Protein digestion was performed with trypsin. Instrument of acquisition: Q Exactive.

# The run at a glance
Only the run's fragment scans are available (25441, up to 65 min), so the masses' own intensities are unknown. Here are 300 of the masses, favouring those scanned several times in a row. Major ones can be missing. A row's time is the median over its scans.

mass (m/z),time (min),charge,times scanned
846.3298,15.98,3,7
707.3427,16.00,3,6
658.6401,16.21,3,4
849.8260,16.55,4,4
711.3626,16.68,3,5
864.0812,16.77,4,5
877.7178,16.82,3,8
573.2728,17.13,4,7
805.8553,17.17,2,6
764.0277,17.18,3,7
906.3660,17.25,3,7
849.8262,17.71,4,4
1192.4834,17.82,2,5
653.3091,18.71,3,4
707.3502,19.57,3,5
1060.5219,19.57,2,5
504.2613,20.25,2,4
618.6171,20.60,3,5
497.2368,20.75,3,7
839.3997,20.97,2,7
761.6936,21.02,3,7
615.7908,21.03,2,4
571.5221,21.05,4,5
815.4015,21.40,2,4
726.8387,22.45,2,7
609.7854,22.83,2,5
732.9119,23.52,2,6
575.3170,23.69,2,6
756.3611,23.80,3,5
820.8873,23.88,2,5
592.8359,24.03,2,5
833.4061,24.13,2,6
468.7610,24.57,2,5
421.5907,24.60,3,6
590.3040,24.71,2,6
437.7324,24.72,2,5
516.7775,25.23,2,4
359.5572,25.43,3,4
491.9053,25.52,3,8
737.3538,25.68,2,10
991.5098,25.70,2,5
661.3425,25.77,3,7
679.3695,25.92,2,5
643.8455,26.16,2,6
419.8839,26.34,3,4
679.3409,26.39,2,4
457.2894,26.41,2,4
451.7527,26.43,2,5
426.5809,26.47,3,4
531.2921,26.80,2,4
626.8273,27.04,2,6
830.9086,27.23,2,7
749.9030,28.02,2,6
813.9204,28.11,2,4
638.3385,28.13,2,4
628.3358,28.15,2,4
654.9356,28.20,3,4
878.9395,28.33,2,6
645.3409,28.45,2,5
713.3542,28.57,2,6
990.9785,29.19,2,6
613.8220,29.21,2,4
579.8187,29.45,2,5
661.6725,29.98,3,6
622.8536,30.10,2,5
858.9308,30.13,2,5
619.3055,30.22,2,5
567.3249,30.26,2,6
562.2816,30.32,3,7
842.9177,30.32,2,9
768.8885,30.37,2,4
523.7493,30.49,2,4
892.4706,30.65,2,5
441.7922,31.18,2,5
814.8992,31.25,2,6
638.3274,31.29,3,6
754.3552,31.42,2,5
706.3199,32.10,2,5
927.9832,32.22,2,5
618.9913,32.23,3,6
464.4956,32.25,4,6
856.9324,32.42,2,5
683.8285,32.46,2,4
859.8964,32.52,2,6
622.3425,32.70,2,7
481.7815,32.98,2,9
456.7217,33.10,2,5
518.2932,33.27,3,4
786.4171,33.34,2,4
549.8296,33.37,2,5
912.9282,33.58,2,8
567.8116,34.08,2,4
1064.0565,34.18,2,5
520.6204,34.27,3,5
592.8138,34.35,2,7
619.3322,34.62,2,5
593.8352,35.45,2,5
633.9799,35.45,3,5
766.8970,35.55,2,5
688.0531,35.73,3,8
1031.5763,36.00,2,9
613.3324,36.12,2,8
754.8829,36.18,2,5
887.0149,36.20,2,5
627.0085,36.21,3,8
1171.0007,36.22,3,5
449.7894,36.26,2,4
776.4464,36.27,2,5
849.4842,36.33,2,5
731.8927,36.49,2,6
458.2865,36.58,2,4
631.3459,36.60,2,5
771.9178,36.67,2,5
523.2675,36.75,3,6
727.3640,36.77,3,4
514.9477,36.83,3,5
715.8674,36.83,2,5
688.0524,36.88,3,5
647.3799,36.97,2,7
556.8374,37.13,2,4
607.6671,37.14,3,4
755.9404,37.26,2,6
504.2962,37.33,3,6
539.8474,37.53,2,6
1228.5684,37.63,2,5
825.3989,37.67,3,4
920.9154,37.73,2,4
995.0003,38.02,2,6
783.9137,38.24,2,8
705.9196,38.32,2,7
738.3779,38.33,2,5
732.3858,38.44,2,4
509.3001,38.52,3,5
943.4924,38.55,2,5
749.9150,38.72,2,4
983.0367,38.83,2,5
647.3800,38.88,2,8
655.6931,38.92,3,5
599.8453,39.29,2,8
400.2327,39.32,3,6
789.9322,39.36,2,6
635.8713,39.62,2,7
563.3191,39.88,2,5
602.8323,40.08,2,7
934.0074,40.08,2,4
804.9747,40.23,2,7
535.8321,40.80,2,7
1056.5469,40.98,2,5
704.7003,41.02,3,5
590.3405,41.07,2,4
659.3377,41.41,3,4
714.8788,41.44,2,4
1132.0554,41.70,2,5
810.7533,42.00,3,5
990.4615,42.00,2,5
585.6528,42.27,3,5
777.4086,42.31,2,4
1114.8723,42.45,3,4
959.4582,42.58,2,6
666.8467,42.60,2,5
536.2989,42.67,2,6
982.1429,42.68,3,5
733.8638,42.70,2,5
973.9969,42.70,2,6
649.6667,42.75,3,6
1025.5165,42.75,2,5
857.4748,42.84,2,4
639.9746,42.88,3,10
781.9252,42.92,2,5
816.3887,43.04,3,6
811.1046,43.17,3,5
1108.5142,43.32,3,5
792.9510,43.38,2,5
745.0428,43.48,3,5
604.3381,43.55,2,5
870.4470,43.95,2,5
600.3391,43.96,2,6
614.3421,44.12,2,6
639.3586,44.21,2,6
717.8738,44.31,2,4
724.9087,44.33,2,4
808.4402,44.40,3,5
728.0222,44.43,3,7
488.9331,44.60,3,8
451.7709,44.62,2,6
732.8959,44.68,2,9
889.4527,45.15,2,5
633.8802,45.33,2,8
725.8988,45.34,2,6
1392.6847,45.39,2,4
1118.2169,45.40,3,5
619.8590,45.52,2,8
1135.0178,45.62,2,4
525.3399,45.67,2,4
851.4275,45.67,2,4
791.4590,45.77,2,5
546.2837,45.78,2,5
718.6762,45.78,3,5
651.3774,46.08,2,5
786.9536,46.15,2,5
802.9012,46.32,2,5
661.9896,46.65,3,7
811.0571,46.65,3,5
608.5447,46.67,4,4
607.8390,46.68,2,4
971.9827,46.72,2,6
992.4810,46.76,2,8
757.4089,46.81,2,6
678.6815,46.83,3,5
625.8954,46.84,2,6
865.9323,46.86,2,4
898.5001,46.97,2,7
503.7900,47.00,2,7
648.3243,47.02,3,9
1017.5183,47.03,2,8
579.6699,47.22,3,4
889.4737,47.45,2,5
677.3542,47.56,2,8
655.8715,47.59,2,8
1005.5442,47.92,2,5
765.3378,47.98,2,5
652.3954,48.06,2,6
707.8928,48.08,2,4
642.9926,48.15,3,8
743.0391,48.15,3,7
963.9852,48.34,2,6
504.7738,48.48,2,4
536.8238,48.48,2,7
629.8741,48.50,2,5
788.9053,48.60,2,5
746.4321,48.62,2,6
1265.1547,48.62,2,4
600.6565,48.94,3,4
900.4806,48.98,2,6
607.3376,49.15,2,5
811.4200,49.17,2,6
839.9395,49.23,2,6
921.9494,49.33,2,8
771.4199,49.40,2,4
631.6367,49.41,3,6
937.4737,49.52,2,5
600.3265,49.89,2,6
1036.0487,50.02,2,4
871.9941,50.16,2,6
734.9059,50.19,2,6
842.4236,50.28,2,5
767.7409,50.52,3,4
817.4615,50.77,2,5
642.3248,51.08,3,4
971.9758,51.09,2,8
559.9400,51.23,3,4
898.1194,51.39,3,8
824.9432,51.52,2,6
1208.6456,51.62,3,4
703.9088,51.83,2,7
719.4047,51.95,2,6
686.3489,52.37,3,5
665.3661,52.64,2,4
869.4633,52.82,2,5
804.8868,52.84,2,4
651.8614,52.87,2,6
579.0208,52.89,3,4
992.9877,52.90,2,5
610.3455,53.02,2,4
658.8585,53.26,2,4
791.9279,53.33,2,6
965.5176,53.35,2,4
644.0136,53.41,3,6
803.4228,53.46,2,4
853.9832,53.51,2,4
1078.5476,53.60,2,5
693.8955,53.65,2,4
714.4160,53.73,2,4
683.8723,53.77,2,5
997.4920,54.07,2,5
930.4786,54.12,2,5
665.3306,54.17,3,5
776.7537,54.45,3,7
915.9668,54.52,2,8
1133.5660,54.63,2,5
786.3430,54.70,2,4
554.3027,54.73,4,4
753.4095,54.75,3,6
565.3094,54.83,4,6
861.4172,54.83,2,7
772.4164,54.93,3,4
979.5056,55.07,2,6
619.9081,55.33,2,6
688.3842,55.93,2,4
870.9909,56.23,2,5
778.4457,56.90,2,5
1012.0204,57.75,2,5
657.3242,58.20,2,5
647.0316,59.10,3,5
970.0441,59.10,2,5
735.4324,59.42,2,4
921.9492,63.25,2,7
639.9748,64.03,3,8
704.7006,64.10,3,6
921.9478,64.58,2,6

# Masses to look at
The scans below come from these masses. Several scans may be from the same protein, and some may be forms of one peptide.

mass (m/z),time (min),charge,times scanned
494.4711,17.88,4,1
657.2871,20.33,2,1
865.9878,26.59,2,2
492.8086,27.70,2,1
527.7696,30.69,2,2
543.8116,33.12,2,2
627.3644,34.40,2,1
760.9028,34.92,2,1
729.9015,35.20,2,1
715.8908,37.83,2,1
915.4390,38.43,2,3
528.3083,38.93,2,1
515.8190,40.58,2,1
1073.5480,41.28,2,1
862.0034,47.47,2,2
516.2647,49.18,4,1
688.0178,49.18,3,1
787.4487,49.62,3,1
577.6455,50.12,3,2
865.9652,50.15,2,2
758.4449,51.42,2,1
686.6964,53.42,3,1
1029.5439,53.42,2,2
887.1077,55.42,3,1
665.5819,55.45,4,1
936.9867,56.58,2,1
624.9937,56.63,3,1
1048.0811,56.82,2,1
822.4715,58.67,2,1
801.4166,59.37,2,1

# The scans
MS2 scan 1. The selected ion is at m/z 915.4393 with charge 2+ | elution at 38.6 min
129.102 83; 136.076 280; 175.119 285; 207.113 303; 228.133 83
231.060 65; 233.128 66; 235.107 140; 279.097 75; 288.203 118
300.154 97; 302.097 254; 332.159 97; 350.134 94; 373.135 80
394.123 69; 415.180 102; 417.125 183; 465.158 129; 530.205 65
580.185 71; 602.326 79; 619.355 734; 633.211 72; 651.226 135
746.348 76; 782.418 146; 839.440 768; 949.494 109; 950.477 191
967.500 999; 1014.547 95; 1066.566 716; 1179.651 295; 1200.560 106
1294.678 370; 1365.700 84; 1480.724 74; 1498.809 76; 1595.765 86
Peptide matches:
1) AYDDADLVQGYPAYIR [secure]
Peak assignments: 967.500 -> y8, 839.440 -> y7, 619.355 -> y5, 1066.566 -> y9, 1294.678 -> y11, 207.113 -> a2, 1179.651 -> y10, 175.119 -> y1, 136.076 -> Imm-Y, 302.097 -> int. DDA, 950.477 -> y8-NH3, 417.125 -> int. DDAD, 782.418 -> y6, 235.107 -> b2, 651.226 -> b6, 465.158 -> b4, 288.203 -> y2, 415.180 -> int. DADL, 332.159 -> int. YPA, 300.154 -> int. ADL, 350.134 -> b3, 1595.765 -> y14, 228.133 -> int. VQ, 602.326 -> y5-NH3, 279.097 -> int. YD, 633.211 -> b6-H2O, 394.123 -> int. YDD, 231.060 -> int. DD

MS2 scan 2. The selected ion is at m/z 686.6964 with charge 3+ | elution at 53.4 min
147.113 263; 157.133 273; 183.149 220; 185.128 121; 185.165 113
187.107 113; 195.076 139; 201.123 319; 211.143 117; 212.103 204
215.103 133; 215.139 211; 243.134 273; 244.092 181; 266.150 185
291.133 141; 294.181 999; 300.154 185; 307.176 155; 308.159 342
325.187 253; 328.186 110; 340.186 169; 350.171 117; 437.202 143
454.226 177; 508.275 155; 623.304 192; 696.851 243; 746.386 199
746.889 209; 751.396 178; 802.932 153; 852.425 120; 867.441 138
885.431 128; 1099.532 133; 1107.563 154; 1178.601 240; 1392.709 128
Peptide matches:
1) NPLELVDVADQLKDVDFK [secure]
Peak assignments: 294.181 -> y2, 308.159 -> b3-NH3, 243.134 -> int. LE, 147.113 -> y1, 325.187 -> b3, 696.851 -> y12++, 1178.601 -> y10, 183.149 -> int. PL-CO, 215.139 -> int. LE-CO, 746.889 -> y13++ 13C, 212.103 -> b2, 746.386 -> y13++, 623.304 -> y5, 244.092 -> int. DQ, 751.396 -> y6, 454.226 -> b4, 340.186 -> int. PLE, 307.176 -> b3-H2O, 508.275 -> y4, 1107.563 -> y9, 802.932 -> y14++, 437.202 -> b4-NH3, 195.076 -> b2-NH3, 867.441 -> y15++, 215.103 -> int. VD, 1392.709 -> y12, 211.143 -> int. PL, 187.107 -> int. VD-CO, 328.186 -> int. LVD

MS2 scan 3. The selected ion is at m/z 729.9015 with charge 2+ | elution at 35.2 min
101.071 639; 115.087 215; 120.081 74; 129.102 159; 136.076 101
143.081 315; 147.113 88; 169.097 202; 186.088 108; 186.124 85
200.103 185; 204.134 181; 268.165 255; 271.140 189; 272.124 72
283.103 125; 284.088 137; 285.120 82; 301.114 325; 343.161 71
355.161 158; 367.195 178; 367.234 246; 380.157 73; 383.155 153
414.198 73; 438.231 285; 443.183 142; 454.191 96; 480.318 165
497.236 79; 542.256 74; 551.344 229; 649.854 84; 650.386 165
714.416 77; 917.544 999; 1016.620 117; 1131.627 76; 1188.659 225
Peptide matches:
1) AAQGDVPAVVLAYGK [secure]
Peak assignments: 917.544 -> y9, 101.071 -> Imm-Q, 301.114 -> int. QGD, 143.081 -> b2, 438.231 -> y4, 268.165 -> int. VPA, 367.234 -> int. VPAV, 1188.659 -> y12, 115.087 -> a2, 169.097 -> int. PA, 271.140 -> b3, 200.103 -> int. AQ, 204.134 -> y2, 367.195 -> y3, 480.318 -> int. PAVVL, 650.386 -> y6, 129.102 -> y1-H2O, 443.183 -> b5, 1016.620 -> y10, 186.088 -> int. QG, 136.076 -> Imm-Y, 147.113 -> y1, 186.124 -> y2-H2O, 649.854 -> y13-H2O++, 1131.627 -> y11, 542.256 -> b6, 272.124 -> int. GDV

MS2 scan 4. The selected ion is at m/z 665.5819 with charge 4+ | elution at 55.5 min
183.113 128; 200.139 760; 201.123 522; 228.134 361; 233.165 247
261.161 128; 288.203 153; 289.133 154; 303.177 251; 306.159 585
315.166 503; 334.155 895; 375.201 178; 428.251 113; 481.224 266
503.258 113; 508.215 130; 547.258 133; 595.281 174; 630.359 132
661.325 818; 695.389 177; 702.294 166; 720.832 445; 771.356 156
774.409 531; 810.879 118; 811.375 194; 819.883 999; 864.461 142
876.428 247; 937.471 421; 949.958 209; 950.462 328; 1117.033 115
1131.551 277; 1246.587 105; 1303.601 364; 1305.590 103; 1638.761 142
Peptide matches:
1) SLNIFWFLPTHGDGHYLGTAEGAR [secure]
Peak assignments: 819.883 -> y16++, 334.155 -> int. FW, 661.325 -> y7, 200.139 -> int. LN-CO, 306.159 -> int. FW-CO, 774.409 -> y8, 201.123 -> b2, 315.166 -> b3, 720.832 -> y14++, 937.471 -> y9, 1303.601 -> y13, 228.134 -> int. LN, 950.462 -> y18++ 13C, 1131.551 -> y11, 481.224 -> int. FWF, 303.177 -> y3, 876.428 -> y17++, 233.165 -> int. IF-CO, 949.958 -> y18++, 811.375 -> y16-NH3++, 375.201 -> int. NIF, 771.356 -> y15++, 1638.761 -> y16, 508.215 -> int. PTHGD, 261.161 -> int. IF, 183.113 -> b2-H2O, 810.879 -> y16-H2O++, 428.251 -> b4, 503.258 -> y5, 1246.587 -> y12

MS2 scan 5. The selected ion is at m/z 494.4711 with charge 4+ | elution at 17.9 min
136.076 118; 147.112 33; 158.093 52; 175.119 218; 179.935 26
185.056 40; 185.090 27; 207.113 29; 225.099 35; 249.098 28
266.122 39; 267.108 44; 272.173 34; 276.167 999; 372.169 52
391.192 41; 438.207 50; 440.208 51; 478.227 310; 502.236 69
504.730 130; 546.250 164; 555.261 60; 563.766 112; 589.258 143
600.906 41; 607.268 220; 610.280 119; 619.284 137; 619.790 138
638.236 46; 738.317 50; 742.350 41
Peptide matches:
1) FSHQIEHETQMESDTR [secure]
Peak assignments: 276.167 -> y2, 478.227 -> y4, 607.268 -> y5, 175.119 -> y1, 546.250 -> b9-H2O++, 589.258 -> y5-H2O, 619.790 -> b10++ 13C, 619.284 -> b10++, 504.730 -> b8++, 610.280 -> b10-H2O++, 555.261 -> b9++, 158.093 -> y1-NH3, 372.169 -> b3, 440.208 -> b7++, 738.317 -> y6, 267.108 -> int. EH, 391.192 -> y3, 742.350 -> b6, 266.122 -> int. HQ, 225.099 -> int. SH, 207.113 -> a2, 249.098 -> int. EH-H2O

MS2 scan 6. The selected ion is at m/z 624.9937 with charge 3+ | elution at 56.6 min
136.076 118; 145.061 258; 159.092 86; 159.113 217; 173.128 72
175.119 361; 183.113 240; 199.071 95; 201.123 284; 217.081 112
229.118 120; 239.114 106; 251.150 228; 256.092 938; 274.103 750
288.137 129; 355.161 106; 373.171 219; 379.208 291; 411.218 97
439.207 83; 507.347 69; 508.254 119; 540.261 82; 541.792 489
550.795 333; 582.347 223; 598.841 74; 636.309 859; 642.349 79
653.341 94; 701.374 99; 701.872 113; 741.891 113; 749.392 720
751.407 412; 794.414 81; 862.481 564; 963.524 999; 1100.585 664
Peptide matches:
1) GSEVVGMIHTLLGAEGFR [secure]
Peak assignments: 963.524 -> y9, 256.092 -> b3-H2O, 636.309 -> y6, 274.103 -> b3, 749.392 -> y7, 1100.585 -> y10, 862.481 -> y8, 541.792 -> y10-H2O++, 175.119 -> y1, 550.795 -> y10++, 379.208 -> y3, 201.123 -> int. EV-CO, 145.061 -> b2, 251.150 -> int. IH, 373.171 -> b4, 288.137 -> int. VGM, 229.118 -> int. EV, 508.254 -> y4, 701.872 -> y13++ 13C, 741.891 -> y14-H2O++, 217.081 -> int. SE, 239.114 -> int. HT, 355.161 -> b4-H2O, 701.374 -> y13++, 199.071 -> int. SE-H2O

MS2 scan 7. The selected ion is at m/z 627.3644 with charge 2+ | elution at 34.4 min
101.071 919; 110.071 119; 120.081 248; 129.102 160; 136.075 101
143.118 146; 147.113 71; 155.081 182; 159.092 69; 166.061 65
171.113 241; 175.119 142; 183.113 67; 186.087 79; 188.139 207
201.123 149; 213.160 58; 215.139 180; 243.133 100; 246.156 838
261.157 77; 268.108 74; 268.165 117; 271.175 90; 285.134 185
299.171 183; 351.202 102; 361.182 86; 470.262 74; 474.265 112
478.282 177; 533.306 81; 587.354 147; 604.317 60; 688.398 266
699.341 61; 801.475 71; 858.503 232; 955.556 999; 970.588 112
Peptide matches:
1) LGQPGLTLIDAR [secure]
Peak assignments: 955.556 -> y9, 101.071 -> Imm-Q, 246.156 -> y2, 688.398 -> y6, 171.113 -> b2, 858.503 -> y8, 299.171 -> b3, 155.081 -> int. PG, 215.139 -> int. LT, 478.282 -> y9++, 587.354 -> y5, 143.118 -> a2, 175.119 -> y1, 268.165 -> int. PGL, 474.265 -> y4, 271.175 -> a3, 361.182 -> y3, 533.306 -> y10-H2O++, 186.087 -> int. GQ, 801.475 -> y7

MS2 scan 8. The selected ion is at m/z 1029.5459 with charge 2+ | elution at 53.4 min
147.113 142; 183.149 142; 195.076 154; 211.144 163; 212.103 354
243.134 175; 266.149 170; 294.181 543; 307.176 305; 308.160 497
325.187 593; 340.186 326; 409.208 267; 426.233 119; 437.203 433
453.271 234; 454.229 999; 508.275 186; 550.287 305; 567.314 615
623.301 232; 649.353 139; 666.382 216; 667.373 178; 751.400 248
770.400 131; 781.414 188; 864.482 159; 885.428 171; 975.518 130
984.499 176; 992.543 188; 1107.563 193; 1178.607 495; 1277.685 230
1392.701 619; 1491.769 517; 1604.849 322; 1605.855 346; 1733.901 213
The same neutral mass as scan 2, in a different charge state and at about the same time. The peaks in common include that scan's y1, y2, y4, y5, y6, y9, y10 and y12.
Peptide matches:
1) NPLELVDVADQLKDVDFK [secure]
Peak assignments: 454.229 -> b4, 1392.701 -> y12, 567.314 -> b5, 325.187 -> b3, 294.181 -> y2, 1491.769 -> y13, 308.160 -> b3-NH3, 1178.607 -> y10, 437.203 -> b4-NH3, 212.103 -> b2, 1605.855 -> y14 13C, 340.186 -> int. PLE, 1604.849 -> y14, 550.287 -> b5-NH3, 307.176 -> b3-H2O, 409.208 -> y3, 751.400 -> y6, 453.271 -> int. PLEL, 623.301 -> y5, 1277.685 -> y11, 666.382 -> b6, 1733.901 -> y15, 1107.563 -> y9, 992.543 -> y8, 781.414 -> b7, 508.275 -> y4, 243.134 -> int. LE, 211.144 -> int. PL, 864.482 -> y7, 195.076 -> b2-NH3, 183.149 -> int. PL-CO, 147.113 -> y1, 649.353 -> b6-NH3, 975.518 -> y8-NH3, 426.233 -> a4

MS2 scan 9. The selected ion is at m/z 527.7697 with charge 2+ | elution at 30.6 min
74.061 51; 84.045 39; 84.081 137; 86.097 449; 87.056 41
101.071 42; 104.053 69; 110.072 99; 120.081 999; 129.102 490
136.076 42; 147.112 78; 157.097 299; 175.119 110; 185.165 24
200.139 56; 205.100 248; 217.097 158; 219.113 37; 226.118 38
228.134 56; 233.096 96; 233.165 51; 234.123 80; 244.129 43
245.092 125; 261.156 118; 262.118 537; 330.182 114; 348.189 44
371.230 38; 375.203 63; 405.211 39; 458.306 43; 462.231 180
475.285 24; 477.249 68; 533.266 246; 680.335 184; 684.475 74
Peptide matches:
1) FNLFAGGSNK [secure]
Peak assignments: 120.081 -> Imm-F, 262.118 -> b2, 129.102 -> y1-H2O, 86.097 -> Imm-L/I, 533.266 -> y6, 680.335 -> y7, 462.231 -> y5, 84.081 -> Imm-K-NH3, 245.092 -> b2-NH3, 261.156 -> y2, 330.182 -> y3-H2O, 234.123 -> a2, 147.112 -> y1, 375.203 -> b3, 200.139 -> int. NL-CO, 228.134 -> int. NL, 348.189 -> y3, 244.129 -> y2-NH3, 87.056 -> Imm-N, 405.211 -> y4, 219.113 -> int. FA

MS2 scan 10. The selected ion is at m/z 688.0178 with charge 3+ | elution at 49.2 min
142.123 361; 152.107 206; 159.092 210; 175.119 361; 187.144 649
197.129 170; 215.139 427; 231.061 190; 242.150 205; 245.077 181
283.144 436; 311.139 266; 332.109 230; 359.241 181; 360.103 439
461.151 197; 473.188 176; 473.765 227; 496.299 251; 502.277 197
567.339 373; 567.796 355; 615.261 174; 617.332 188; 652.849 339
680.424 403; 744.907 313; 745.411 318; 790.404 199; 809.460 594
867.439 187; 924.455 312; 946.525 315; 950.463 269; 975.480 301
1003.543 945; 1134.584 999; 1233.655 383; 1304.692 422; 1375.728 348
Peptide matches:
1) LTDDELAAVMGHEIAHALR [probable]
2) LTDDEIAAVMGHEIAHALR [outside chance]
Peak assignments for the leading candidate: 1134.584 -> y10, 1003.543 -> y9, 187.144 -> a2, 809.460 -> y7, 360.103 -> int. DDE, 215.139 -> b2, 1304.692 -> y12, 680.424 -> y6, 1233.655 -> y11, 567.339 -> y5, 175.119 -> y1, 567.796 -> y10++, 1375.728 -> y13, 652.849 -> y12++, 745.411 -> y14++ 13C, 946.525 -> y8, 744.907 -> y14++, 924.455 -> y17++, 496.299 -> y4, 332.109 -> int. TDD, 473.765 -> y8++, 242.150 -> int. AAV, 502.277 -> y9++, 461.151 -> int. TDDE, 231.061 -> int. DD, 617.332 -> y11++, 245.077 -> int. DE, 359.241 -> y3, 473.188 -> int. DDEL, 197.129 -> b2-H2O

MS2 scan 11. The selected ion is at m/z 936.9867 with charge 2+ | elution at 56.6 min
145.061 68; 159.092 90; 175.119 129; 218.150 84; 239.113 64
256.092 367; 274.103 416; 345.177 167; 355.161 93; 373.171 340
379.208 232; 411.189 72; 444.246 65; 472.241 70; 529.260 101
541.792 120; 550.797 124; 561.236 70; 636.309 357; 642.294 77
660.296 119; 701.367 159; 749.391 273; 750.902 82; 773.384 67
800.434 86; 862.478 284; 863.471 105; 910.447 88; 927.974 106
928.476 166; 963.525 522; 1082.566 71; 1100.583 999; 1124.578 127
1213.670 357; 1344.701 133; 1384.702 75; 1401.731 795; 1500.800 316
The same neutral mass as scan 6, in a different charge state and at about the same time. The peaks in common include that scan's y3, y6, y7, y8, y9, y10, y10++ and y13++.
Peptide matches:
1) GSEVVGMIHTLLGAEGFR [secure]
Peak assignments: 1100.583 -> y10, 1401.731 -> y13, 963.525 -> y9, 274.103 -> b3, 256.092 -> b3-H2O, 636.309 -> y6, 1213.670 -> y11, 373.171 -> b4, 1500.800 -> y14, 862.478 -> y8, 749.391 -> y7, 379.208 -> y3, 345.177 -> a4, 928.476 -> p-NH3++, 701.367 -> y13++, 1344.701 -> y12, 175.119 -> y1, 1124.578 -> b11, 550.797 -> y10++, 541.792 -> y10-H2O++, 660.296 -> b7, 927.974 -> p-H2O++, 529.260 -> b6, 355.161 -> b4-H2O, 910.447 -> b9, 800.434 -> y15++, 750.902 -> y14++, 642.294 -> b7-H2O, 1384.702 -> y13-NH3, 1082.566 -> y10-H2O, 472.241 -> b5, 145.061 -> b2, 773.384 -> b8, 444.246 -> a5, 239.113 -> int. HT

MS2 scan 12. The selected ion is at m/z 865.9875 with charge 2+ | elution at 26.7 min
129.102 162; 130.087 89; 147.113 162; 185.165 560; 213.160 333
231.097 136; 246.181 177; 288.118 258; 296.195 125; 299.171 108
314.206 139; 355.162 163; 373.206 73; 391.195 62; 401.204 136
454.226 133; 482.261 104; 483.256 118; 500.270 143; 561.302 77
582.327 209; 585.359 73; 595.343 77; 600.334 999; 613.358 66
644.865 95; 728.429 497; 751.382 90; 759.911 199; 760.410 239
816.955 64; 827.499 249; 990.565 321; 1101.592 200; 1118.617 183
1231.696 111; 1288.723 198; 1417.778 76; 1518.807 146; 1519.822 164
Peptide matches:
1) VITEGLQYVKPGAEVK [secure]
Peak assignments: 600.334 -> y6, 185.165 -> a2, 728.429 -> y7, 213.160 -> b2, 990.565 -> y9, 288.118 -> int. TEG, 827.499 -> y8, 760.410 -> y14++ 13C, 582.327 -> y6-H2O, 1101.592 -> y10-NH3, 759.911 -> y14++, 1288.723 -> y12, 1118.617 -> y10, 246.181 -> y2, 1519.822 -> y14 13C, 355.162 -> int. PGAE, 147.113 -> y1, 129.102 -> y1-H2O, 1518.807 -> y14, 500.270 -> b5, 314.206 -> b3, 231.097 -> int. TE, 401.204 -> int. ITEG, 454.226 -> int. PGAEV, 296.195 -> b3-H2O, 1231.696 -> y11, 299.171 -> int. GLQ, 482.261 -> b5-H2O, 644.865 -> y12++, 130.087 -> y1-NH3, 595.343 -> b6-H2O, 1417.778 -> y13, 585.359 -> a6, 613.358 -> b6, 391.195 -> int. QYV

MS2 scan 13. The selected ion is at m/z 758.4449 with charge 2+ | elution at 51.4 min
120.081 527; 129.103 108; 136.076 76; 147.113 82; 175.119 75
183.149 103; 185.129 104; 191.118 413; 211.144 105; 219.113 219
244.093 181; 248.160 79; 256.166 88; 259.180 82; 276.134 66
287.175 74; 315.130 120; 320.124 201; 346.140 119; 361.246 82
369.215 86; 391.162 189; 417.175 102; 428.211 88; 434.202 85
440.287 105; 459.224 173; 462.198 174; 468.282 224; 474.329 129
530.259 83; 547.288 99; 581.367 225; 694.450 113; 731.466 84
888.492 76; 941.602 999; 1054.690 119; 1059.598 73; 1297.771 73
Peptide matches:
1) AFGDALPLTGVILTK [secure]
Peak assignments: 941.602 -> y9, 120.081 -> Imm-F, 191.118 -> a2, 581.367 -> int. PLTGVI, 468.282 -> int. PLTGV, 219.113 -> b2, 320.124 -> int. FGD, 391.162 -> b4, 244.093 -> int. GDA, 462.198 -> b5, 474.329 -> y4, 1054.690 -> y10, 129.103 -> y1-H2O, 211.144 -> int. LP, 185.129 -> int. AL, 183.149 -> int. LP-CO, 369.215 -> int. PLTG, 434.202 -> a5, 731.466 -> y7, 361.246 -> y3, 147.113 -> y1, 248.160 -> y2, 1297.771 -> y13, 276.134 -> b3

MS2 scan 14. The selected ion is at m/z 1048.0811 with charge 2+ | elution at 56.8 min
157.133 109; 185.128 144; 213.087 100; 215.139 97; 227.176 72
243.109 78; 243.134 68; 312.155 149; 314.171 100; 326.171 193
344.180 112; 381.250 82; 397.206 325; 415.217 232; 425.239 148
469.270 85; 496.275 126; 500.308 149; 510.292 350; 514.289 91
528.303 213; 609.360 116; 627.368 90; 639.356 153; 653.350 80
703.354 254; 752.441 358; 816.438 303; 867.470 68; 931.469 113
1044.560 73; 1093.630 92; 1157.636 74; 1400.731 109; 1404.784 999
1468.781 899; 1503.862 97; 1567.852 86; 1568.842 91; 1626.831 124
Peptide matches:
1) ALETLVPVDIIDLPVGM(+15.99)QR [secure]
Peak assignments: 1404.784 -> y13-CH4SO, 1468.781 -> y13, 752.441 -> y7-CH4SO, 510.292 -> b5-H2O, 397.206 -> b4-H2O, 816.438 -> y7, 703.354 -> y6, 415.217 -> b4, 528.303 -> b5, 326.171 -> int. DLP, 639.356 -> y6-CH4SO, 312.155 -> int. PVD, 500.308 -> a5, 425.239 -> int. PVDI, 185.128 -> b2, 609.360 -> b6-H2O, 931.469 -> y8, 344.180 -> int. LET, 157.133 -> a2, 314.171 -> b3, 215.139 -> int. TL, 1093.630 -> y10-CH4SO, 627.368 -> b6, 1567.852 -> y14, 653.350 -> int. PVDIID, 1157.636 -> y10, 1044.560 -> y9, 227.176 -> int. II, 867.470 -> y8-CH4SO, 243.134 -> int. LE

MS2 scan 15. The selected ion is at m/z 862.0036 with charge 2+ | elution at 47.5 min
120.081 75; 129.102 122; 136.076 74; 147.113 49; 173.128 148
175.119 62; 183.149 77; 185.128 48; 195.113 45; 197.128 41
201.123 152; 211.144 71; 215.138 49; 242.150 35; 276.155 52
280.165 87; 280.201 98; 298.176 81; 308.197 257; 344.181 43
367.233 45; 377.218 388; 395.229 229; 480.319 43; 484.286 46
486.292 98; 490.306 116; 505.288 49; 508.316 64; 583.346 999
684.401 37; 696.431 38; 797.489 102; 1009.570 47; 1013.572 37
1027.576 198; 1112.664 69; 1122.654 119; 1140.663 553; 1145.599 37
Peptide matches:
1) KQQVVTLTELPPISIG [secure]
Peak assignments: 583.346 -> b5, 1140.663 -> b10, 308.197 -> int. LPP, 395.229 -> int. PPIS, 1027.576 -> b9, 201.123 -> int. VT, 173.128 -> int. VT-CO, 1122.654 -> b10-H2O, 797.489 -> b7, 486.292 -> y5, 280.165 -> int. PIS-H2O, 298.176 -> int. PIS, 183.149 -> int. LP-CO, 211.144 -> int. LP, 1112.664 -> a10, 508.316 -> int. PPISI, 276.155 -> y3, 505.288 -> b9-H2O++, 215.138 -> int. TL, 1009.570 -> b9-H2O, 484.286 -> b4, 195.113 -> int. PP, 344.181 -> int. LTE, 197.128 -> int. TL-H2O, 696.431 -> y7, 684.401 -> b6

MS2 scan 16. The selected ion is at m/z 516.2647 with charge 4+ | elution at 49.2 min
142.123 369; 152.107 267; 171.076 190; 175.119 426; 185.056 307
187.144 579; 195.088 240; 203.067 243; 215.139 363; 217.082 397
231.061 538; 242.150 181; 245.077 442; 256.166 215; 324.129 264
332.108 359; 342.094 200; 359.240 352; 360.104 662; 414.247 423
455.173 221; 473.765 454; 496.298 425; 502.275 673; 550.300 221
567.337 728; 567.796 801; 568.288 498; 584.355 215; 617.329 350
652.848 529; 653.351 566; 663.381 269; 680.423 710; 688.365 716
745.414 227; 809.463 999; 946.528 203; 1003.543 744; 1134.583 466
Same neutral mass as scan 10, at another charge and at about the same time. Shared peaks include that scan's y8, y8++, y9, y9++, y10, y10++, y11++ and y12++.
Peptide matches:
1) LTDDELAAVMGHEIAHALR [probable]
2) LTDDEIAAVMGHEIAHALR [outside chance]
Peak assignments for the leading candidate: 809.463 -> y7, 567.796 -> y10++, 1003.543 -> y9, 567.337 -> y5, 688.365 -> y13++, 680.423 -> y6, 502.275 -> y9++, 360.104 -> int. DDE, 187.144 -> a2, 653.351 -> y12++ 13C, 231.061 -> int. DD, 652.848 -> y12++, 1134.583 -> y10, 473.765 -> y8++, 245.077 -> int. DE, 175.119 -> y1, 496.298 -> y4, 217.082 -> int. TD, 215.139 -> b2, 332.108 -> int. TDD, 359.240 -> y3, 617.329 -> y11++, 324.129 -> int. GHE, 203.067 -> int. DD-CO, 195.088 -> int. GH, 455.173 -> int. MGHE, 256.166 -> int. LAA, 946.528 -> y8, 342.094 -> int. DDE-H2O, 242.150 -> int. AAV

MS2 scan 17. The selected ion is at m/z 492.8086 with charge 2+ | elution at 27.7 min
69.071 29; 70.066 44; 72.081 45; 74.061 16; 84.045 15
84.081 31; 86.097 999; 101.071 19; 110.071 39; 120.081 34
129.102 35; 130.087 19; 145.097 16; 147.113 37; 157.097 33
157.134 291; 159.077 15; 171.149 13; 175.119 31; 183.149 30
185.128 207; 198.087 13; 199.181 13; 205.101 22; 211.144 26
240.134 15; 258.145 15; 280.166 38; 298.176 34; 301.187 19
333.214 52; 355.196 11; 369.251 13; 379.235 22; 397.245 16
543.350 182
Peptide matches:
1) IASGLPLSVK [probable]
Peak assignments: 86.097 -> Imm-L/I, 157.134 -> a2, 185.128 -> b2, 543.350 -> y5, 333.214 -> y3, 72.081 -> Imm-V, 70.066 -> Imm-P, 280.166 -> int. PLS-H2O, 147.113 -> y1, 129.102 -> y1-H2O, 298.176 -> int. PLS, 84.081 -> Imm-K-NH3, 183.149 -> int. LP-CO, 211.144 -> int. LP, 130.087 -> y1-NH3, 397.245 -> int. PLSV, 159.077 -> int. AS, 240.134 -> int. SGL-H2O, 258.145 -> int. SGL, 355.196 -> int. SGLP

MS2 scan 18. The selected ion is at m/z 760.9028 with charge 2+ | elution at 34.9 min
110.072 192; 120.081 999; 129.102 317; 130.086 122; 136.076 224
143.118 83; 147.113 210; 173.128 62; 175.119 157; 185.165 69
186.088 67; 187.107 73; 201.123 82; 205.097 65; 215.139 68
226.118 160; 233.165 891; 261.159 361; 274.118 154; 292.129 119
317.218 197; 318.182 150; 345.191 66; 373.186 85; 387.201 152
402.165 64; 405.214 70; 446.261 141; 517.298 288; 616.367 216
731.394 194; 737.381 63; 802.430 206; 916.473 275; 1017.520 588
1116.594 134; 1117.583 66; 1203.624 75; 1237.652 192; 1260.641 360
Peptide matches:
1) LFGSVTNADVAEGLK [secure]
Peak assignments: 120.081 -> Imm-F, 233.165 -> a2, 1017.520 -> y10, 261.159 -> b2, 1260.641 -> y13, 129.102 -> y1-H2O, 517.298 -> y5, 916.473 -> y9, 616.367 -> y6, 147.113 -> y1, 802.430 -> y8, 317.218 -> y3, 731.394 -> y7, 274.118 -> int. FGS-H2O, 387.201 -> b4-H2O, 318.182 -> b3, 446.261 -> y4, 1116.594 -> y11, 130.086 -> y1-NH3, 292.129 -> int. FGS, 201.123 -> int. VT, 1203.624 -> y12, 187.107 -> int. SV, 405.214 -> b4, 186.088 -> int. NA, 205.097 -> int. FG, 402.165 -> int. TNAD, 173.128 -> int. VT-CO

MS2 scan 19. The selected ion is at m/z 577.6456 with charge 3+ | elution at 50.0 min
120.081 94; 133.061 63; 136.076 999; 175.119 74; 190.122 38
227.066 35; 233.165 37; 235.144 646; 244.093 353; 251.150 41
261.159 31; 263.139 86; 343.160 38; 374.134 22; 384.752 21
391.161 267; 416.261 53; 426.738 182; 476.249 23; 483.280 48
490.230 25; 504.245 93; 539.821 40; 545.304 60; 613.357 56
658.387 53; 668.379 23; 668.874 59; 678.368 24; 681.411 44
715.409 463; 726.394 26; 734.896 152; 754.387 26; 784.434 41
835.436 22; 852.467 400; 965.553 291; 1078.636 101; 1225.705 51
Peptide matches:
1) YVDQFILHGLEQLR [secure]
Peak assignments: 136.076 -> Imm-Y, 235.144 -> a2, 715.409 -> y6, 852.467 -> y7, 244.093 -> int. DQ, 965.553 -> y8, 391.161 -> int. DQF, 426.738 -> y7++, 734.896 -> y12++, 1078.636 -> y9, 120.081 -> Imm-F, 504.245 -> int. DQFI, 263.139 -> b2, 175.119 -> y1, 545.304 -> y4, 668.874 -> y11-NH3++, 613.357 -> y10++, 658.387 -> y5, 416.261 -> y3, 1225.705 -> y10, 483.280 -> y8++, 784.434 -> y13++, 251.150 -> int. LH, 539.821 -> y9++, 343.160 -> int. VDQ, 233.165 -> int. FI-CO, 261.159 -> int. FI, 490.230 -> int. VDQF, 668.379 -> y11-H2O++, 835.436 -> y7-NH3

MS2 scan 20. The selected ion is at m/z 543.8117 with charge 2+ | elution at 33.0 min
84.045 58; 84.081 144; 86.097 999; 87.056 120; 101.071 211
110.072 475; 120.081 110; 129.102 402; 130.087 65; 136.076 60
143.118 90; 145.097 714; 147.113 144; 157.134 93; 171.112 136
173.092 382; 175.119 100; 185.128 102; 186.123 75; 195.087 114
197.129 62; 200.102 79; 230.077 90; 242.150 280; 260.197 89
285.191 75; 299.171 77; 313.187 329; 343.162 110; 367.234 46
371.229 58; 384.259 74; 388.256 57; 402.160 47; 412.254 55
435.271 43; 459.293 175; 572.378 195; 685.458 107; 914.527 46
Peptide matches:
1) TANDLLAQIK [secure]
Peak assignments: 86.097 -> Imm-L/I, 145.097 -> a2, 129.102 -> y1-H2O, 173.092 -> b2, 313.187 -> int. LAQ, 242.150 -> int. QI, 101.071 -> Imm-Q, 572.378 -> y5, 459.293 -> y4, 147.113 -> y1, 84.081 -> Imm-K-NH3, 87.056 -> Imm-N, 343.162 -> int. NDL, 685.458 -> y6, 185.128 -> int. LA, 157.134 -> int. LA-CO, 230.077 -> int. ND, 260.197 -> y2, 200.102 -> int. AQ, 130.087 -> y1-NH3, 84.045 -> Imm-Q-NH3, 371.229 -> y3-NH3, 388.256 -> y3, 402.160 -> b4, 914.527 -> y8

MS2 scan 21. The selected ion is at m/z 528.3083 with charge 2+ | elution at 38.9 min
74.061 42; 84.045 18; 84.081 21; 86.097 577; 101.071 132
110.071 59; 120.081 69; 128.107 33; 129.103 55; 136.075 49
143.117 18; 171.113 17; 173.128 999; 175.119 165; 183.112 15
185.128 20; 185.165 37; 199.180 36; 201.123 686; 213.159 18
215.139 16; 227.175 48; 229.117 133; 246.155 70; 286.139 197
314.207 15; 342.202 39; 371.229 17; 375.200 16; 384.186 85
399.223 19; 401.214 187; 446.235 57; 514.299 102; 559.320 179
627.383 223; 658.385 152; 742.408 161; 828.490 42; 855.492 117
Peptide matches:
1) TVLDLLPER [secure]
Peak assignments: 173.128 -> a2, 201.123 -> b2, 86.097 -> Imm-L/I, 627.383 -> y5, 401.214 -> y3, 175.119 -> y1, 742.408 -> y6, 229.117 -> int. LD, 855.492 -> y7, 514.299 -> y4, 384.186 -> y3-NH3, 227.175 -> int. LL, 74.061 -> a1, 342.202 -> int. LDL, 185.165 -> int. VL-CO, 199.180 -> int. LL-CO, 213.159 -> int. VL, 84.045 -> Imm-E-H2O, 183.112 -> b2-H2O, 314.207 -> b3

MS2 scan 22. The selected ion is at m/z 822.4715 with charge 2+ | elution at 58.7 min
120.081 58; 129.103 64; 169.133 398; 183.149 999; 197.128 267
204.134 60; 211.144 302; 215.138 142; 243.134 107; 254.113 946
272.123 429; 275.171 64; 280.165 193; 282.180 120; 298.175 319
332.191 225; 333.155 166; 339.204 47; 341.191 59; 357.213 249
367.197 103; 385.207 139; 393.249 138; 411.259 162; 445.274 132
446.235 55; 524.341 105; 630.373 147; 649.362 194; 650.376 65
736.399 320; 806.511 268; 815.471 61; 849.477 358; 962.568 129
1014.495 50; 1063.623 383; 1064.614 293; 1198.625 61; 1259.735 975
Peptide matches:
1) SSPIPVTILSGFLGAGK [secure]
Peak assignments: 183.149 -> int. PI-CO, 1259.735 -> y13, 254.113 -> b3-H2O, 272.123 -> b3, 169.133 -> int. PV-CO, 1063.623 -> y11, 849.477 -> y9, 736.399 -> y8, 298.175 -> int. SPI, 211.144 -> int. PI, 197.128 -> int. PV, 357.213 -> a4, 332.191 -> y4, 649.362 -> y7, 280.165 -> int. SPI-H2O, 411.259 -> int. IPVT, 630.373 -> y13++, 215.138 -> int. TI, 385.207 -> b4, 445.274 -> y5, 962.568 -> y10, 524.341 -> int. PVTIL, 367.197 -> b4-H2O, 129.103 -> y1-H2O, 275.171 -> y3, 204.134 -> y2, 120.081 -> Imm-F

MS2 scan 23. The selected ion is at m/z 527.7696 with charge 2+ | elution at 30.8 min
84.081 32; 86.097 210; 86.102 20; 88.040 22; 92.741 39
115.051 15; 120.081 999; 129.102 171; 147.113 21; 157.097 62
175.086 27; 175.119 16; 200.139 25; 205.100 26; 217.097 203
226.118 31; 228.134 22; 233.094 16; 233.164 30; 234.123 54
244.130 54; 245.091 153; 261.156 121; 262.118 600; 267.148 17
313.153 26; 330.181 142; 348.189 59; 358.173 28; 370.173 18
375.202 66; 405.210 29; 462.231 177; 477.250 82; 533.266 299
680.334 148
The same precursor as scan 9 and at about the same time. Recurring here: that scan's b3, y1, y2, y3, y4, y5, y6 and y7.
Peptide matches:
1) FNLFAGGSNK [secure]
Peak assignments: 120.081 -> Imm-F, 262.118 -> b2, 533.266 -> y6, 86.097 -> Imm-L/I, 462.231 -> y5, 129.102 -> y1-H2O, 245.091 -> b2-NH3, 680.334 -> y7, 330.181 -> y3-H2O, 261.156 -> y2, 375.202 -> b3, 348.189 -> y3, 244.130 -> y2-NH3, 234.123 -> a2, 84.081 -> Imm-K-NH3, 405.210 -> y4, 358.173 -> b3-NH3, 200.139 -> int. NL-CO, 228.134 -> int. NL, 147.113 -> y1, 115.051 -> int. GG

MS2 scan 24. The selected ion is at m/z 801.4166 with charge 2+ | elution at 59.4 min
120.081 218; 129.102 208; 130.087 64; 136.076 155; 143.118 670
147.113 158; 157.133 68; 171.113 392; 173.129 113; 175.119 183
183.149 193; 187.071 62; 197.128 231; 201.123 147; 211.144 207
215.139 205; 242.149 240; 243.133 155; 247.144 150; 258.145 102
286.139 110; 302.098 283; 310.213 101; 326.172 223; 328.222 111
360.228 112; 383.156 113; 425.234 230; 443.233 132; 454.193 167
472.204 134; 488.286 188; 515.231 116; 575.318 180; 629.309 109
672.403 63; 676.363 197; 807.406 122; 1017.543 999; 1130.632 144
Peptide matches:
1) GLADDLPLMTWLEK [secure]
Peak assignments: 1017.543 -> y8, 143.118 -> a2, 171.113 -> b2, 302.098 -> int. ADD, 242.149 -> b3, 326.172 -> int. DLP, 129.102 -> y1-H2O, 211.144 -> int. LP, 215.139 -> int. LE-CO, 676.363 -> y5, 183.149 -> int. LP-CO, 575.318 -> y4, 454.193 -> b5-H2O, 147.113 -> y1, 243.133 -> int. LE, 1130.632 -> y9, 472.204 -> b5, 443.233 -> int. PLMT, 807.406 -> y6, 629.309 -> int. PLMTW, 258.145 -> y2-H2O, 130.087 -> y1-NH3, 187.071 -> int. AD

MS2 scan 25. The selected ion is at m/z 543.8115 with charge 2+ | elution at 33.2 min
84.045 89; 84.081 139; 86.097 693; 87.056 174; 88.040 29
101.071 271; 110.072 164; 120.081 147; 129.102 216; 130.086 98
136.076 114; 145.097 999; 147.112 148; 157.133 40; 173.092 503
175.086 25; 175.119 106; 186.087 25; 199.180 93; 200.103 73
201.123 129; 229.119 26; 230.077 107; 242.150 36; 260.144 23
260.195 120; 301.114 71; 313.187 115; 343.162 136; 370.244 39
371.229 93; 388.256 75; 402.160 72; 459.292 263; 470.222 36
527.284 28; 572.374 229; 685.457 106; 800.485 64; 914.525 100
The same precursor as scan 20 and at about the same time. Recurring here: scan 20's b4, y1, y2, y3, y4, y5, y6 and y8.
Peptide matches:
1) TANDLLAQIK [secure]
Peak assignments: 145.097 -> a2, 86.097 -> Imm-L/I, 173.092 -> b2, 101.071 -> Imm-Q, 459.292 -> y4, 572.374 -> y5, 129.102 -> y1-H2O, 87.056 -> Imm-N, 147.112 -> y1, 84.081 -> Imm-K-NH3, 343.162 -> int. NDL, 201.123 -> int. DL-CO, 260.195 -> y2, 313.187 -> int. LAQ, 230.077 -> int. ND, 685.457 -> y6, 914.525 -> y8, 130.086 -> y1-NH3, 371.229 -> y3-NH3, 84.045 -> Imm-Q-NH3, 388.256 -> y3, 200.103 -> int. AQ, 402.160 -> b4, 301.114 -> int. AND, 800.485 -> y7, 370.244 -> y3-H2O, 242.150 -> int. QI, 88.040 -> Imm-D, 229.119 -> int. DL, 186.087 -> int. AN

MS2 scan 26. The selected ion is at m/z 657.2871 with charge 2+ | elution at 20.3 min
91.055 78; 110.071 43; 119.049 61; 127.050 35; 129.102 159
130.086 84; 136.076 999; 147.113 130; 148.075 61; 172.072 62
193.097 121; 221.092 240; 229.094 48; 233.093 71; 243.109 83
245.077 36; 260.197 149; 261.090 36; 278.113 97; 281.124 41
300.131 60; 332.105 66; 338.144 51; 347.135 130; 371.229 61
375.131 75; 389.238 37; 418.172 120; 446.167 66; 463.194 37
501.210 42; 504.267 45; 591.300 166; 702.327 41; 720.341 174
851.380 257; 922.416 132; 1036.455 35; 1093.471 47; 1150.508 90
Peptide matches:
1) YGGNAMESDELK [secure]
Peak assignments: 136.076 -> Imm-Y, 851.380 -> y7, 221.092 -> b2, 720.341 -> y6, 591.300 -> y5, 129.102 -> y1-H2O, 260.197 -> y2, 922.416 -> y8, 147.113 -> y1, 193.097 -> a2, 278.113 -> b3, 1150.508 -> y11, 130.086 -> y1-NH3, 243.109 -> int. GNA, 375.131 -> b4-NH3, 446.167 -> b5-NH3, 172.072 -> int. GN, 371.229 -> y3-H2O, 300.131 -> int. GGNA, 229.094 -> int. GGN, 1093.471 -> y10, 504.267 -> y4, 702.327 -> y6-H2O, 463.194 -> b5, 389.238 -> y3, 261.090 -> int. ME, 245.077 -> int. DE, 1036.455 -> y9

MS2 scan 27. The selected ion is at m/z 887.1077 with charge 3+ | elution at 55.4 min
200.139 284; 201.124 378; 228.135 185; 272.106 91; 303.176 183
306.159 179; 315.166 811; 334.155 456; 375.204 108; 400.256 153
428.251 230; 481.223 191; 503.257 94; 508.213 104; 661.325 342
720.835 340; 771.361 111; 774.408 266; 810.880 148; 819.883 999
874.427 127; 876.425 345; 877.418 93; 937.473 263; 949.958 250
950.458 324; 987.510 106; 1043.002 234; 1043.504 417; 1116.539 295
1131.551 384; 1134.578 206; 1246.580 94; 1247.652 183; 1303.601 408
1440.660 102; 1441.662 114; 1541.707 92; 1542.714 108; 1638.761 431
Same neutral mass as scan 4, at another charge and at about the same time. Shared peaks include that scan's y12, y13, y14++, y15++, y16, y16++, y17++ and y18++.
Peptide matches:
1) SLNIFWFLPTHGDGHYLGTAEGAR [secure]
Peak assignments: 819.883 -> y16++, 315.166 -> b3, 334.155 -> int. FW, 1638.761 -> y16, 1043.504 -> y19++ 13C, 1303.601 -> y13, 1131.551 -> y11, 201.124 -> b2, 876.425 -> y17++, 661.325 -> y7, 720.835 -> y14++, 950.458 -> y18++ 13C, 1116.539 -> y20++, 200.139 -> int. LN-CO, 774.408 -> y8, 937.473 -> y9, 949.958 -> y18++, 1043.002 -> y19++, 428.251 -> b4, 481.223 -> int. FWF, 228.135 -> int. LN, 303.176 -> y3, 306.159 -> int. FW-CO, 400.256 -> a4, 810.880 -> y16-H2O++, 1441.662 -> y14 13C, 771.361 -> y15++, 1542.714 -> y15 13C, 375.204 -> int. NIF, 508.213 -> int. PTHGD, 1440.660 -> y14, 1246.580 -> y12, 503.257 -> y5, 1541.707 -> y15

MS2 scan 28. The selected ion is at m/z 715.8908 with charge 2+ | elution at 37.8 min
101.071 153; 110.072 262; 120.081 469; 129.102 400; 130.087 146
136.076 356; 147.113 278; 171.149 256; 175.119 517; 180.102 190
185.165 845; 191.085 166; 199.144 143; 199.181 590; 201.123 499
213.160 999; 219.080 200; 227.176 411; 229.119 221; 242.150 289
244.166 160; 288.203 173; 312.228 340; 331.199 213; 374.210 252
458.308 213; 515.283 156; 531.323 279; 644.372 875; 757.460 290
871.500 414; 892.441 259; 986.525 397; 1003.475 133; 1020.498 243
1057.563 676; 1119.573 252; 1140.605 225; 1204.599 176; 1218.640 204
Peptide matches:
1) LLM(+15.99)ADNIGEAVLR [secure]
Peak assignments: 644.372 -> y6, 1057.563 -> y10, 199.181 -> a2, 175.119 -> y1, 871.500 -> y8, 227.176 -> b2, 986.525 -> y9, 757.460 -> y7, 374.210 -> b3, 1140.605 -> y11-CH4SO, 458.308 -> y4, 1204.599 -> y11, 288.203 -> y2

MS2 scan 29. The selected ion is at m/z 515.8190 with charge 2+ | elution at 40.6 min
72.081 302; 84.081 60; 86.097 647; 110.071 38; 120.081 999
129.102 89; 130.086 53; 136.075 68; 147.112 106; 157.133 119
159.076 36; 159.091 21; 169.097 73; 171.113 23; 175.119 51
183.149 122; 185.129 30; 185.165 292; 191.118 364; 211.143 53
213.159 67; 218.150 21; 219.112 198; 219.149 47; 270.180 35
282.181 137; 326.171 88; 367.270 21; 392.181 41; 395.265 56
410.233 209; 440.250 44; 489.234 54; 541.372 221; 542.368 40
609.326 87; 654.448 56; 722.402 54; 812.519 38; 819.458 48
Peptide matches:
1) FASALPALLK [probable]
Peak assignments: 120.081 -> Imm-F, 86.097 -> Imm-L/I, 191.118 -> a2, 541.372 -> y5, 219.112 -> b2, 282.181 -> int. ALP, 183.149 -> int. LP-CO, 157.133 -> int. AL-CO, 147.112 -> y1, 129.102 -> y1-H2O, 169.097 -> int. PA, 84.081 -> Imm-K-NH3, 395.265 -> int. LPAL, 654.448 -> y6, 211.143 -> int. LP, 130.086 -> y1-NH3, 812.519 -> y8, 159.076 -> int. AS, 185.129 -> int. AL

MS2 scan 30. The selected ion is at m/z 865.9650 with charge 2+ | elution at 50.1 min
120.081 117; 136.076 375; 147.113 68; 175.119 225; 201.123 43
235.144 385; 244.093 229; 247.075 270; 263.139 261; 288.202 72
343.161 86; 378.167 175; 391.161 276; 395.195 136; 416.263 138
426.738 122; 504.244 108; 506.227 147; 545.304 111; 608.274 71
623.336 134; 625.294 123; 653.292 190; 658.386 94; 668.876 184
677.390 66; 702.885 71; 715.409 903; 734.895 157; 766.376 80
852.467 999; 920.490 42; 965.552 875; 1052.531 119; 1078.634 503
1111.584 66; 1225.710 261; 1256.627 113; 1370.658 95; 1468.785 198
The same neutral mass as scan 19, at another charge and at about the same time. The peaks in common include scan 19's y5, y6, y7, y7++, y8, y9, y10 and y12++.
Peptide matches:
1) YVDQFILHGLEQLR [secure]
Peak assignments: 852.467 -> y7, 715.409 -> y6, 965.552 -> y8, 1078.634 -> y9, 235.144 -> a2, 136.076 -> Imm-Y, 391.161 -> int. DQF, 263.139 -> b2, 1225.710 -> y10, 244.093 -> int. DQ, 175.119 -> y1, 1468.785 -> y12, 653.292 -> b5, 668.876 -> y11-NH3++, 378.167 -> b3, 734.895 -> y12++, 506.227 -> b4, 416.263 -> y3, 625.294 -> a5, 426.738 -> y7++, 120.081 -> Imm-F, 545.304 -> y4, 504.244 -> int. DQFI, 658.386 -> y5, 343.161 -> int. VDQ, 766.376 -> b6, 288.202 -> y2, 677.390 -> y11++

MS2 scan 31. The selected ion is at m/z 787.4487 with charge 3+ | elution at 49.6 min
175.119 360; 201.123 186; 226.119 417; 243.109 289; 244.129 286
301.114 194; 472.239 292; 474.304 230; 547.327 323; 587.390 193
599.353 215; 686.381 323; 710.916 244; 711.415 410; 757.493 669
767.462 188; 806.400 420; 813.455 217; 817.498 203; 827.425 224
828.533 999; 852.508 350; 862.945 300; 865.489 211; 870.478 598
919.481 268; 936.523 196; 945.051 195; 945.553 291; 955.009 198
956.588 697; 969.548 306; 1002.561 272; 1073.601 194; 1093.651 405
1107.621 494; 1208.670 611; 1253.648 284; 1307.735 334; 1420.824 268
Peptide matches:
1) LDKDNAAVLLVDHQAGLLSLVR [secure]
Peak assignments: 828.533 -> y8, 956.588 -> y9, 757.493 -> y7, 1208.670 -> y11, 711.415 -> y20+++, 1093.651 -> y10, 175.119 -> y1, 852.508 -> y16++, 1307.735 -> y12, 547.327 -> y10++, 472.239 -> b4, 945.553 -> y18++ 13C, 244.129 -> int. DK, 1002.561 -> y19++, 1420.824 -> y13, 710.916 -> y13++, 474.304 -> y4, 827.425 -> b8, 936.523 -> y18-NH3++, 945.051 -> y18++, 301.114 -> int. DNA, 587.390 -> y5, 767.462 -> y14++, 201.123 -> a2

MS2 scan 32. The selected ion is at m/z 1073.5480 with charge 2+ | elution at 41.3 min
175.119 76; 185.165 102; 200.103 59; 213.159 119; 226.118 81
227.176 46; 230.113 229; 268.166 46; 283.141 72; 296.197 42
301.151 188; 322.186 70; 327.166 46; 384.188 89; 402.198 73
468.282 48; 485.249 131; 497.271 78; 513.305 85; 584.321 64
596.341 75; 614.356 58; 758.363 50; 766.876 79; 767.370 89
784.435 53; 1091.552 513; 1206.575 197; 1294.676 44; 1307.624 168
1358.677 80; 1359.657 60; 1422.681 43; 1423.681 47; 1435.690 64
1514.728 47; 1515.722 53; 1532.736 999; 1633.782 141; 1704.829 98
Peptide matches:
1) LVTQATPQTN(+0.98)GSYSLVYFR [secure]
Peak assignments: 1532.736 -> y13, 1091.552 -> y9, 230.113 -> int. TQ, 1206.575 -> y10, 301.151 -> int. TQA, 1307.624 -> y11, 1633.782 -> y14, 485.249 -> y3, 213.159 -> b2, 185.165 -> a2, 1704.829 -> y15, 513.305 -> b5, 226.118 -> int. PQ, 766.876 -> y13++, 175.119 -> y1, 596.341 -> b6-H2O, 402.198 -> int. TQAT, 283.141 -> int. TQA-H2O, 322.186 -> y2, 1435.690 -> y12, 584.321 -> y4, 200.103 -> int. QA, 614.356 -> b6, 1515.722 -> y13-NH3, 784.435 -> y6, 758.363 -> y13-NH3++, 1514.728 -> y13-H2O, 327.166 -> int. TPQ, 296.197 -> b3-H2O

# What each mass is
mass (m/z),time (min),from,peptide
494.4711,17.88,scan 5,FSHQIEHETQMESDTR
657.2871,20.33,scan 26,YGGNAMESDELK
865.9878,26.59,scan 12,VITEGLQYVKPGAEVK
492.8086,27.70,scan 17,IASGLPLSVK
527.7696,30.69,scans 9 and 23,FNLFAGGSNK
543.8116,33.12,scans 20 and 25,TANDLLAQIK
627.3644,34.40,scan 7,LGQPGLTLIDAR
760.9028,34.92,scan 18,LFGSVTNADVAEGLK
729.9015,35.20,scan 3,AAQGDVPAVVLAYGK
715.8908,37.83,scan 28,LLM(+15.99)ADNIGEAVLR
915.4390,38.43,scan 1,AYDDADLVQGYPAYIR
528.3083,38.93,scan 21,TVLDLLPER
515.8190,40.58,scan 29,FASALPALLK
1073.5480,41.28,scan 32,LVTQATPQTN(+0.98)GSYSLVYFR
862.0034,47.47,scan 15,KQQVVTLTELPPISIG
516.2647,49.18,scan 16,LTDDELAAVMGHEIAHALR
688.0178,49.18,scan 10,LTDDELAAVMGHEIAHALR
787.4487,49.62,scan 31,LDKDNAAVLLVDHQAGLLSLVR
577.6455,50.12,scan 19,YVDQFILHGLEQLR
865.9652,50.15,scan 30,YVDQFILHGLEQLR
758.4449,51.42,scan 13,AFGDALPLTGVILTK
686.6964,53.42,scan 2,NPLELVDVADQLKDVDFK
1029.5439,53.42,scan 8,NPLELVDVADQLKDVDFK
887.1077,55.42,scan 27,SLNIFWFLPTHGDGHYLGTAEGAR
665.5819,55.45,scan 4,SLNIFWFLPTHGDGHYLGTAEGAR
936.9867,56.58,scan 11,GSEVVGMIHTLLGAEGFR
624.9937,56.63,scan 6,GSEVVGMIHTLLGAEGFR
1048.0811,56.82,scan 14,ALETLVPVDIIDLPVGM(+15.99)QR
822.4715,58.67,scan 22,SSPIPVTILSGFLGAGK
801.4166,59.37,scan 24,GLADDLPLMTWLEK